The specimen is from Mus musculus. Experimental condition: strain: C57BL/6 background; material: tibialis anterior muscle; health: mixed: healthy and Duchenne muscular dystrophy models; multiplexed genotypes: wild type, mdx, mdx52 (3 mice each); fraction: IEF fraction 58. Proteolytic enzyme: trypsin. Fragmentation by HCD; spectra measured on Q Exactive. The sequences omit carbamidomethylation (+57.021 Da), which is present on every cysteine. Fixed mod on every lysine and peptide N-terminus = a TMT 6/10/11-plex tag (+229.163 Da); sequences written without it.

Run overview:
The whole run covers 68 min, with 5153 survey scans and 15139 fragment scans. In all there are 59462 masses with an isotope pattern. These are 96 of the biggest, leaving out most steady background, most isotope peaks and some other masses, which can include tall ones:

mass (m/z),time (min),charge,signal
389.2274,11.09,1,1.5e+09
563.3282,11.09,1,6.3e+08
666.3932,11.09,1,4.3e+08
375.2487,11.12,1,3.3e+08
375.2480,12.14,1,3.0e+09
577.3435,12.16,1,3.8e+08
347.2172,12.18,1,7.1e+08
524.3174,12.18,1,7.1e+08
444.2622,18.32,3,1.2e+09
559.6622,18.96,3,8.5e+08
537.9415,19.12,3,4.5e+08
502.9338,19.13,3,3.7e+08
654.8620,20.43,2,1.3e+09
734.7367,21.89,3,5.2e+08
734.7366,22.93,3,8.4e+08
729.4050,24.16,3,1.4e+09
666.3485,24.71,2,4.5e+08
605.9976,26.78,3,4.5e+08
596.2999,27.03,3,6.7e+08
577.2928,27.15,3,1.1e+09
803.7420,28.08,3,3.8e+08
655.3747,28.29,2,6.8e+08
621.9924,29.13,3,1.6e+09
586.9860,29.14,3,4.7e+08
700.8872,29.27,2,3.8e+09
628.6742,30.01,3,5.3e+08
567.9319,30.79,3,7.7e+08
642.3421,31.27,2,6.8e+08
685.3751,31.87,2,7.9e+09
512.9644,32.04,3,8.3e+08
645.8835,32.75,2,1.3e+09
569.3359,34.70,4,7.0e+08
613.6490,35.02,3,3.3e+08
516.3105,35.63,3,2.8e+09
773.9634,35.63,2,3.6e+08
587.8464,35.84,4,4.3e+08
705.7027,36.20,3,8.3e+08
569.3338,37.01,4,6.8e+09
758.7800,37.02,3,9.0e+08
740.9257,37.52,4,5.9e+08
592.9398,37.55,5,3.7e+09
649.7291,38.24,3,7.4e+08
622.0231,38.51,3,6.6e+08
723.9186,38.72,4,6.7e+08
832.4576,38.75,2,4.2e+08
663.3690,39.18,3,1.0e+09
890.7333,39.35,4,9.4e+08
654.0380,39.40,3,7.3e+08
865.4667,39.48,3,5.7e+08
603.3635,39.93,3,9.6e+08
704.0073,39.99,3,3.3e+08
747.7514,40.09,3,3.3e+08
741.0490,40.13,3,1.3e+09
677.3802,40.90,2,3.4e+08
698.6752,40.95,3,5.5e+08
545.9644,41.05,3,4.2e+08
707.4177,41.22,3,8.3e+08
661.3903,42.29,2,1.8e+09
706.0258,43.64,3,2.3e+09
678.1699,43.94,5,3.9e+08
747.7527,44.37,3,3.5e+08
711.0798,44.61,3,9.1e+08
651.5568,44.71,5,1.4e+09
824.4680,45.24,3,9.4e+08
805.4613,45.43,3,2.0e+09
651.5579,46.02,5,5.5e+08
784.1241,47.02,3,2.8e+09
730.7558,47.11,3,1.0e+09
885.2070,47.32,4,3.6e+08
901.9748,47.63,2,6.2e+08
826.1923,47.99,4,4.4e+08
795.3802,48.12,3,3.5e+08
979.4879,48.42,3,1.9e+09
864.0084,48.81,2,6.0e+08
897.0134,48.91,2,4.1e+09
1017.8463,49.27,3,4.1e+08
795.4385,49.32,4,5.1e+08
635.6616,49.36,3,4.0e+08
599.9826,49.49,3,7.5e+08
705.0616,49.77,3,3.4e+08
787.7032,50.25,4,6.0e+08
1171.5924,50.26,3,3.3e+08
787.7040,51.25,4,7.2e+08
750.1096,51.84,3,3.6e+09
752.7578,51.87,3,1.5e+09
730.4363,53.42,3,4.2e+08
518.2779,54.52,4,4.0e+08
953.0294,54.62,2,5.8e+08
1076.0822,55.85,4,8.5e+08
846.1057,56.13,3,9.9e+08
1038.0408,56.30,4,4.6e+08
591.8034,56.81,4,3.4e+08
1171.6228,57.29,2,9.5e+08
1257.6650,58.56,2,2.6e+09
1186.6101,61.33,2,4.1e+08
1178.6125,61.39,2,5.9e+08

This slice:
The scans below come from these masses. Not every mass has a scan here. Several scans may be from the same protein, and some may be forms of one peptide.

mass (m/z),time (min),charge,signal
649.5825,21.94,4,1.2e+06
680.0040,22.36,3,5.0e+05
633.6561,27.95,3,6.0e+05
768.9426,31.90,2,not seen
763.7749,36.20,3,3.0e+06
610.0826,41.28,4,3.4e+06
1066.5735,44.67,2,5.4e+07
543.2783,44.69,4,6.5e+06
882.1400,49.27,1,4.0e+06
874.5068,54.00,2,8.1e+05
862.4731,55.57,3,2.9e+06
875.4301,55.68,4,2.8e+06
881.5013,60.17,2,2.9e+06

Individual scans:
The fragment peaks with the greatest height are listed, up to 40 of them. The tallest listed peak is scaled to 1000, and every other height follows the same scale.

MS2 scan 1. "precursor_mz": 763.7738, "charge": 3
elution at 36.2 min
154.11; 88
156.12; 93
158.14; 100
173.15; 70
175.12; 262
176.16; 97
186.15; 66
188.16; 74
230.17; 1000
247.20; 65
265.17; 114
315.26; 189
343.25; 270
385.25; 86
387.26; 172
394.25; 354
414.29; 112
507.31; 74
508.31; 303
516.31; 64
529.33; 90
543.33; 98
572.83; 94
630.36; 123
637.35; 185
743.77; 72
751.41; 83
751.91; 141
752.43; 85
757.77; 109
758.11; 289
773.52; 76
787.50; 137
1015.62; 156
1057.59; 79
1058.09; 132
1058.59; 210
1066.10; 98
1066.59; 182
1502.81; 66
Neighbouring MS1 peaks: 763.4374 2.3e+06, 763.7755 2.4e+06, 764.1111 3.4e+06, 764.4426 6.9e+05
Annotation:
y1 +R 175.12
y12 1502.81
b3 +KAE 787.50
b3^2+ 394.25
b5 +LD 1015.62
b5^2+ 508.31
b6^2+ +E 572.83
b7^2+ +E 637.35
b14^2+ 1058.09
b3-H2O^2+ 385.25
precursor-H2O^3+ 757.77
cleaved tag 230.17
precursor-H2O^3+ M+1 758.11
b14^2+ M+1 1058.59
Candidate: KAELDEEM[Oxidation]VVLLNRR [probable]
Protein: Clathrin heavy chain linker domain-containing protein 1 (Clhc1, Q5M6W3)

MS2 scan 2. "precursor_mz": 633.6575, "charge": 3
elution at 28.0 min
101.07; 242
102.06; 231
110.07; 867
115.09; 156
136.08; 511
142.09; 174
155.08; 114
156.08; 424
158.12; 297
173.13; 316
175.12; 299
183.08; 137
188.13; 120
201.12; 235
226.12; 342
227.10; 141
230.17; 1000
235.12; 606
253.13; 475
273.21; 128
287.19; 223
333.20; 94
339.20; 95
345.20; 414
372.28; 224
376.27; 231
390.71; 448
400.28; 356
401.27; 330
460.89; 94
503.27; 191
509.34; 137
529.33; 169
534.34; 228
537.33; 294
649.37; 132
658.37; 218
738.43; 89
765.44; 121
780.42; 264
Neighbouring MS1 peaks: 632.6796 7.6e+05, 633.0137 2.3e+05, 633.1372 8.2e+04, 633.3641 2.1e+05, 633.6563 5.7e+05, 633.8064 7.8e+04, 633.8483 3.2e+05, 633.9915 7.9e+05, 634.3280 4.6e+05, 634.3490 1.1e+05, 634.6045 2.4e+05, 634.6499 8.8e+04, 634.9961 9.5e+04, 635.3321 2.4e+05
Annotation:
y1 +H 156.08
y2 +P 253.13
b1 +G 287.19
b2 +I 400.28
b3 +H 537.33
b4^2+ +Q 333.20
b5 +D 780.42
b5^2+ 390.71
b7^2+ +PQ 503.27
y2-H2O 235.12
a2 372.28
a3 509.34
internal GAP 226.12
internal PQL 339.20
imm. Q 101.07
imm. E 102.06
imm. H 110.07
cleaved tag 230.17
Candidate: GIHQDPQLEAEAGAPH [secure]
Protein: LIM and calponin homology domains-containing protein 1 (Limch1, Q3UH68)

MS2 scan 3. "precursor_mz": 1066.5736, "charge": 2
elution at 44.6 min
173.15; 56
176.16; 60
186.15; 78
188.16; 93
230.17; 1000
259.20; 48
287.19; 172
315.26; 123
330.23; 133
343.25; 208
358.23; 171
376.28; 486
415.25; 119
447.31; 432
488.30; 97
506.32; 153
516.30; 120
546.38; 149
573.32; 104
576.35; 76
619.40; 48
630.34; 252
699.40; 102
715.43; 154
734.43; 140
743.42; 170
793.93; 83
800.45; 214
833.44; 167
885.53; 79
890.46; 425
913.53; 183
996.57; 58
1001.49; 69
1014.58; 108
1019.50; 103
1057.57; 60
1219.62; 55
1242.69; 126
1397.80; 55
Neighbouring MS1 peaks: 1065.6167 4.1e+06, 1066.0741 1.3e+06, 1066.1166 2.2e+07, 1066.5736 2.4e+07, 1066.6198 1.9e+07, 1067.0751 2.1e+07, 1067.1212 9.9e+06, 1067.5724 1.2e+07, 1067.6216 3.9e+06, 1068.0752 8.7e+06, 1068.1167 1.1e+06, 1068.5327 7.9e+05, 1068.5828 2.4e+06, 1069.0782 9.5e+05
Annotation:
y1 +K 376.28
y2 +A 447.31
y3 +E 576.35
y5 +PC 833.44
y6 +G 890.46
y7 +E 1019.50
y9 +TV 1219.62
b1 +G 287.19
b2 +A 358.23
b3 +G 415.25
b4 +T 516.30
b5 +G 573.32
b6 +G 630.34
b7 +L 743.42
b8 +G 800.45
b9 +L 913.53
b10 +T 1014.58
b12 +VE 1242.69
y7-H2O 1001.49
b10-H2O 996.57
a1 259.20
a2 330.23
a4 488.30
a7 715.43
a9 885.53
precursor-H2O^2+ 1057.57
cleaved tag 230.17
Candidate: GAGTGGLGLTVEGPCEAK [secure]
Protein: Filamin-C (Flnc, Q8VHX6) (or a close relative)
Likely interfering peptide: LYIDSYEKDVAK (2+, m/z 1066.12): b2 506.32, y3 546.38, b3 619.40, b4 734.43, y8 1397.80

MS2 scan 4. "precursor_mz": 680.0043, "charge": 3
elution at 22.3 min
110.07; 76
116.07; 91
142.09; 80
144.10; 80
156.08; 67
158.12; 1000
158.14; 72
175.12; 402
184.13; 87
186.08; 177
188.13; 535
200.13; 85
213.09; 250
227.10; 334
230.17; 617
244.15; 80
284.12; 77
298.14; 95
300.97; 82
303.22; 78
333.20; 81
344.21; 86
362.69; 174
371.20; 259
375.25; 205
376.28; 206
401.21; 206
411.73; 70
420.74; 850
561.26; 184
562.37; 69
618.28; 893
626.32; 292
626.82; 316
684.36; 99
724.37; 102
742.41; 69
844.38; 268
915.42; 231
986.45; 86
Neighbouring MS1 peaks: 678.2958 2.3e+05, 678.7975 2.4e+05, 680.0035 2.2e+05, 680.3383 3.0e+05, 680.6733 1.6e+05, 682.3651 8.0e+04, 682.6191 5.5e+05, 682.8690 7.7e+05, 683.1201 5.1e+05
Annotation:
y1 +R 175.12
y3 +PE 401.21
y6^2+ +PSR 371.20
y7^2+ +V 420.74
b2 +GG 344.21
b4 +CG 561.26
b5 +G 618.28
b7 +PE 844.38
b8 +A 915.42
b9 +A 986.45
y6-NH3 724.37
y6-NH3^2+ 362.69
y7-H2O^2+ 411.73
internal PD 213.09
internal PE 227.10
internal GPE 284.12
internal PEA 298.14
cleaved tag 230.17
Candidate: GGCGGPEAAPDVPSRPER [secure]
Protein: Wilms tumor protein 1-interacting protein (Wtip, Q7TQJ8)

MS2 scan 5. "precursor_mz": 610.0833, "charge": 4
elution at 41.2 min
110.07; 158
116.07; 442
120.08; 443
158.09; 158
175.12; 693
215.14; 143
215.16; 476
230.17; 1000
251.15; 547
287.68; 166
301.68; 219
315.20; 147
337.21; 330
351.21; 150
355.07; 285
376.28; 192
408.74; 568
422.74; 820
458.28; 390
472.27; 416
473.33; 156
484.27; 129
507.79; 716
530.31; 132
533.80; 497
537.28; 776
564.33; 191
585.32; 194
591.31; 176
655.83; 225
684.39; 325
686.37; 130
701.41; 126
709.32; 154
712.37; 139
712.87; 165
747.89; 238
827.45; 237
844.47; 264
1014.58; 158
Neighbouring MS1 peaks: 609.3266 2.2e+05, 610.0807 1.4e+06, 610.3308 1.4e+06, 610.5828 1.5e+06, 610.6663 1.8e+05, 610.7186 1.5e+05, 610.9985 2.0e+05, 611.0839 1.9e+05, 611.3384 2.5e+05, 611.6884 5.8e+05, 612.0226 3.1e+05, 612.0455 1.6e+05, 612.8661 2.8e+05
Annotation:
y1 +R 175.12
y4 +NTF 537.28
y6 +GD 709.32
y7^2+ +K 533.80
y8^2+ +D 591.31
y9^2+ +E 655.83
y10^2+ +L 712.37
y11^2+ +A 747.89
b2^2+ +RD 251.15
b3^2+ +T 301.68
b4 +V 701.41
b4^2+ 351.21
b5 +E[Methyl] 844.47
b5^2+ 422.74
b6^2+ +V 472.27
b7 +A 1014.58
b7^2+ 507.79
b8^2+ +L 564.33
b10^2+ +ED 686.37
y1-NH3 158.09
b2-NH3 484.27
b3-NH3 585.32
b4-NH3 684.39
b5-NH3 827.45
internal DKG 530.31
imm. F 120.08
cleaved tag 230.17
y10^2+ M+1 712.87
Candidate: RDTVE[Methyl]VALEDKGDNTFR [probable]
Protein: Filamin-C (Flnc, Q8VHX6)

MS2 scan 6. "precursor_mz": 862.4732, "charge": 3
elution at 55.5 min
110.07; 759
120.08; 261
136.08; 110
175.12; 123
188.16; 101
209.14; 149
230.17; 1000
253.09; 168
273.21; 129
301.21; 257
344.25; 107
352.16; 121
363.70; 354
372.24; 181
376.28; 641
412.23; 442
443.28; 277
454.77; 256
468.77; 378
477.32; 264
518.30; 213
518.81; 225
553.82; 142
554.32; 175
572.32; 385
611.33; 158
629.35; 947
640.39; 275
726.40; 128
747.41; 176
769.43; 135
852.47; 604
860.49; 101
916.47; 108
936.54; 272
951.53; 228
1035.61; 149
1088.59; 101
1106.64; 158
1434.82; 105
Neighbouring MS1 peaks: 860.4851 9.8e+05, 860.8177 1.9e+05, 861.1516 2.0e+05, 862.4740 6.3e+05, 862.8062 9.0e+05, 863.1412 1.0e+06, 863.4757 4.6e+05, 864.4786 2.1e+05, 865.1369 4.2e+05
Annotation:
y1 +K 376.28
y2 +T 477.32
y3 +Y 640.39
y4 +E 769.43
y5 +M[Oxidation] 916.47
b1 +A 301.21
b2 +A 372.24
b3 +A 443.28
b4 +E 572.32
b5 +G 629.35
b6 +P 726.40
b8 +PI 936.54
b9 +V 1035.61
b10 +A 1106.64
y5-CH4SO 852.47
y6-CH4SO 951.53
y7-CH4SO 1088.59
b5-H2O 611.33
a1 273.21
a2 344.25
internal DH 253.09
internal VDH 352.16
imm. H 110.07
imm. Y 136.08
cleaved tag 230.17
Candidate: AAAEGPPIVALVDHVM[Oxidation]EYTK [secure]
Protein: Carnitine O-acetyltransferase (Crat, P47934)

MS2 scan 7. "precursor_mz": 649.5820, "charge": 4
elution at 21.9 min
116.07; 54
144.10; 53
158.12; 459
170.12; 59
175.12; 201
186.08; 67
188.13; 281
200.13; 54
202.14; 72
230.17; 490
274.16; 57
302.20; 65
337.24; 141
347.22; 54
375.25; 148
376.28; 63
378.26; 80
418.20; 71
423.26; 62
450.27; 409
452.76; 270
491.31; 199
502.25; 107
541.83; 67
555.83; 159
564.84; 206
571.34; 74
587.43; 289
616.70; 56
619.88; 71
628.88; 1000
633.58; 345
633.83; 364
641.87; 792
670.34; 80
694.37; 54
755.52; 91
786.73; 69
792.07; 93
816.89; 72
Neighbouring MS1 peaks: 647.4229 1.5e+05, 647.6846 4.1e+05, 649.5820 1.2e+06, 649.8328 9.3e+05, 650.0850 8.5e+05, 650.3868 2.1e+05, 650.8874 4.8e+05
Annotation:
y1 +R 175.12
y3 +NE 418.20
y5^2+ +KE 452.76
y11^2+ 816.89
precursor-CH4SO^4+ 633.58
cleaved tag 230.17
precursor-CH4SO^4+ M+1 633.83
Candidate: NKM[Oxidation]DLENCPDKENER [probable]
Protein: LIM and calponin homology domains-containing protein 1 (Limch1, Q3UH68)

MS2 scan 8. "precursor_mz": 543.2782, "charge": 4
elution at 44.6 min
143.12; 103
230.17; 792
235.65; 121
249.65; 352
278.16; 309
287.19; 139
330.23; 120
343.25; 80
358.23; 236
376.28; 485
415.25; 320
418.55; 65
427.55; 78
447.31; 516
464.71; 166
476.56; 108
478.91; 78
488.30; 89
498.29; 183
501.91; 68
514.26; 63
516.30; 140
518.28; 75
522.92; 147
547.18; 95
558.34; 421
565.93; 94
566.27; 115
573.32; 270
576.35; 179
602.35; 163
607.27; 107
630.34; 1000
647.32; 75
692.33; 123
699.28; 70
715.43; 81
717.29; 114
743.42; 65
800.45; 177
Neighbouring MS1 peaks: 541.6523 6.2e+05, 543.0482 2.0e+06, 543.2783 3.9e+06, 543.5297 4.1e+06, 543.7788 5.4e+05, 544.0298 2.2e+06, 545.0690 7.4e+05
Compared with scan 3, this peptide measures about 37.95 Da heavier. Shared peaks include that scan's b4, b5, b6, b7, b8, y1, y2 and y3.
Annotation:
y1 +K 376.28
y2 +A 447.31
y3 +E 576.35
b1 +G 287.19
b2 +A 358.23
b3 +G 415.25
b4 +T 516.30
b5 +G 573.32
b6 +G 630.34
b7 +L 743.42
b8 +G 800.45
y3-H2O 558.34
b4-H2O 498.29
a2 330.23
a4 488.30
a6 602.35
a7 715.43
cleaved tag 230.17
Candidate: GAGTGGLGLTVEGPCEAK with a calcium ion in place of two protons (+37.947 Da) (unlocalised) [probable]
Protein: Filamin-C (Flnc, Q8VHX6) (or a close relative)

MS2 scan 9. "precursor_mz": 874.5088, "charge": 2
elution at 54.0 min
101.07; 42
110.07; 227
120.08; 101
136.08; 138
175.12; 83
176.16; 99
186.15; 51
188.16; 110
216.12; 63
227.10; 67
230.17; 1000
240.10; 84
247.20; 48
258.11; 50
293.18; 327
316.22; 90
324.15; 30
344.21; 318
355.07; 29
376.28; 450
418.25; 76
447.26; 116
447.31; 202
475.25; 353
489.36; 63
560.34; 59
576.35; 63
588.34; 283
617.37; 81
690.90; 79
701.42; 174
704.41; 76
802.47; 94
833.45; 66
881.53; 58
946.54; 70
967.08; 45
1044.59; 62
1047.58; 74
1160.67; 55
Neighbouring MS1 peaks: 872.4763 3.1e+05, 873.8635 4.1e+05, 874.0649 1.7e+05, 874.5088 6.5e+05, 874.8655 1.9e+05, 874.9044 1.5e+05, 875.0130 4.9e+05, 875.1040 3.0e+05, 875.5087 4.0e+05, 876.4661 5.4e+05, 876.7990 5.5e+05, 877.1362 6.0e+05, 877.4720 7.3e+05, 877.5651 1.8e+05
Annotation:
y1 +K 376.28
y2 +A 447.31
y3 +E 576.35
y4 +Q 704.41
y5 +E 833.45
y6 +L 946.54
y7 +T 1047.58
y8 +L 1160.67
b1 +N 344.21
b2 +M 475.25
b3 +L 588.34
b4 +L 701.42
b5 +T 802.47
b7 +LE 1044.59
a1 316.22
a2 447.26
a3 560.34
internal EQ-H2O 240.10
internal EQ 258.11
imm. Q 101.07
cleaved tag 230.17
Candidate: NMLLTLEQEAK [secure]
Protein: Large ribosomal subunit protein uL29m (Mrpl47, Q8K2Y7)

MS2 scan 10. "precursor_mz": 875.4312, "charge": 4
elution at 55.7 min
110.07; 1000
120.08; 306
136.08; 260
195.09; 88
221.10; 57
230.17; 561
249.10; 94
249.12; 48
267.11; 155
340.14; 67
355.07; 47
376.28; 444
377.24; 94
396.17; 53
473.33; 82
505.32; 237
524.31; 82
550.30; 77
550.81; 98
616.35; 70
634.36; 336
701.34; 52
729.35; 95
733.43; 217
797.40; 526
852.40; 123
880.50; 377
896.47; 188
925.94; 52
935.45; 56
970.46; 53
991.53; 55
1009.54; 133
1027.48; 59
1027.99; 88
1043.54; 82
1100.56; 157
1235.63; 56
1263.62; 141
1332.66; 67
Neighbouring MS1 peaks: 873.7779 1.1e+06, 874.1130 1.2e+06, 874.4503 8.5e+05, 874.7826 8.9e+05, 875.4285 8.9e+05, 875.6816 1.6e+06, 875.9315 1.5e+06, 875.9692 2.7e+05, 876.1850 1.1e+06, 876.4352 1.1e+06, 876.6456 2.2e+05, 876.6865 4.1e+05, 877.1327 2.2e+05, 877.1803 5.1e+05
Annotation:
y1 +K 376.28
y2 +E 505.32
y3 +E 634.36
y4 +V 733.43
y5 +F 880.50
y6 +E 1009.54
y9 +GEH 1332.66
b1 +F 377.24
b2 +F 524.31
b5 +TGD 797.40
b6 +V 896.47
b7 +F 1043.54
b8 +G 1100.56
b9 +Y 1263.62
b11^2+ +HG 729.35
b15^2+ 970.46
b16^2+ +N 1027.48
y3-H2O 616.35
y6-H2O 991.53
b13-H2O^2+ 852.40
b14-H2O^2+ 925.94
a9 1235.63
internal HG 195.09
internal EH-H2O 249.10
internal FT 249.12
internal EH 267.11
imm. H 110.07
imm. F 120.08
imm. Y 136.08
cleaved tag 230.17
b16^2+ M+1 1027.99
Candidate: FFTGDVFGYHGYTFANLGEHEFVEEK [secure]
Protein: SUMO-activating enzyme subunit 1 (Sae1, Q9R1T2)

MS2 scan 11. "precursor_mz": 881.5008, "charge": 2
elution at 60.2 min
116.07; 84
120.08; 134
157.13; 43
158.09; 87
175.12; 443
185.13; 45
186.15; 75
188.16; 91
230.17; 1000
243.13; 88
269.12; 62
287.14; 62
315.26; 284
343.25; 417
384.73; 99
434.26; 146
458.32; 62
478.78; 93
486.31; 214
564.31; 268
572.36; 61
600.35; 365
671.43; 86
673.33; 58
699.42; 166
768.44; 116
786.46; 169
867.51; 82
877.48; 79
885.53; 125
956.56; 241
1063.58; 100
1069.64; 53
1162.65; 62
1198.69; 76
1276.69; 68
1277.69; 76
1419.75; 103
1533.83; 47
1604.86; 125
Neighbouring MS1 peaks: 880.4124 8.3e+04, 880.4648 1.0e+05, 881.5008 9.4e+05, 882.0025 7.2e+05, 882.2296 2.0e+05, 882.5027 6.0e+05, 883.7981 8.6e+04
Annotation:
y1 +R 175.12
y4 +FLE 564.31
y7 +ALE 877.48
y9 +SV 1063.58
y10 +V 1162.65
y11 +N 1276.69
y12 +E[Methyl] 1419.75
b1 +L 343.25
b2 +E[Methyl] 486.31
b3 +N 600.35
b4 +V 699.42
b5 +S 786.46
b6 +V 885.53
b7 +A 956.56
b8 +L 1069.64
b9 +E 1198.69
y1-NH3 158.09
y2-NH3 287.14
b5-H2O 768.44
b6-H2O 867.51
a1 315.26
a2 458.32
a3 572.36
a4 671.43
internal AL-CO 157.13
internal AL 185.13
internal LE 243.13
imm. F 120.08
cleaved tag 230.17
y11 M+1 1277.69
Candidate: LE[Methyl]NVSVALEFLER [probable]
Protein: Filamin-C (Flnc, Q8VHX6)

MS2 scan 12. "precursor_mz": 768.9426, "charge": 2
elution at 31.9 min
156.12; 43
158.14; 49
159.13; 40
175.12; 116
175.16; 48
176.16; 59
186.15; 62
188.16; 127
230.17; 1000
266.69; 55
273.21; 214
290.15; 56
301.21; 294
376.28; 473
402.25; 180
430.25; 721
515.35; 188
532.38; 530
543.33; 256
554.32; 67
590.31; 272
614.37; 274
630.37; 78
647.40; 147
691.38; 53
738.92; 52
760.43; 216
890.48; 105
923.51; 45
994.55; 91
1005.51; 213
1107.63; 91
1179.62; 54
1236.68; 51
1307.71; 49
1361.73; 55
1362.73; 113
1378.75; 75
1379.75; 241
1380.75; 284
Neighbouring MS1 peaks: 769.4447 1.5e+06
Annotation:
y1 +K 376.28
y2 +R 532.38
y3 +D 647.40
y5 +FE 923.51
y6 +A 994.55
y7 +I 1107.63
y7^2+ 554.32
y8 +E 1236.68
b1 +A 301.21
b2 +E 430.25
b3 +I 543.33
b4 +A 614.37
b6 +FE 890.48
b7 +D 1005.51
y3-NH3 630.37
a1 273.21
a2 402.25
precursor-NH3^2+ 760.43
cleaved tag 230.17
Candidate: AEIAFEDRK [secure]
Protein: Filamin-C (Flnc, Q8VHX6)

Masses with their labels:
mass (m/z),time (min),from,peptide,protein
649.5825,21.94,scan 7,NKM[Oxidation]DLENCPDKENER,Limch1
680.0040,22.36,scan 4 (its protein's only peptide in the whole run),GGCGGPEAAPDVPSRPER,Wtip (rests on one peptide)
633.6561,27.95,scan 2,GIHQDPQLEAEAGAPH,Limch1
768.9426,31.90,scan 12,AEIAFEDRK,Flnc
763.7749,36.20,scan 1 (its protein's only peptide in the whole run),KAELDEEM[Oxidation]VVLLNRR,Clhc1 (rests on one peptide)
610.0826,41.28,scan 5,RDTVE[Methyl]VALEDKGDNTFR,Flnc
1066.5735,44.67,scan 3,GAGTGGLGLTVEGPCEAK,Flnc (or a close relative)
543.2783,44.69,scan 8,GAGTGGLGLTVEGPCEAK with a calcium ion in place of two protons (+37.947 Da) (unlocalised),Flnc (or a close relative)
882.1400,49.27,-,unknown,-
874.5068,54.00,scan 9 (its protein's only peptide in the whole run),NMLLTLEQEAK,Mrpl47 (rests on one peptide)
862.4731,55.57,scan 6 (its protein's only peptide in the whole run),AAAEGPPIVALVDHVM[Oxidation]EYTK,Crat (rests on one peptide)
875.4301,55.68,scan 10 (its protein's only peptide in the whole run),FFTGDVFGYHGYTFANLGEHEFVEEK,Sae1 (rests on one peptide)
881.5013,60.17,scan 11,LE[Methyl]NVSVALEFLER,Flnc

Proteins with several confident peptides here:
- Scans 2 and 7: 2 peptides of LIM and calponin homology domains-containing protein 1 (Limch1, Q3UH68). These scans cover residues 856-870 and 913-928 of its 1057 residues.
- Scans 3, 5, 8, 11 and 12: 4 peptides of Filamin-C (Flnc, Q8VHX6). These scans cover residues 98-110, 422-438, 1090-1107 and 2358-2366 of its 2726 residues. 1 of the peptides could also come from a close relative.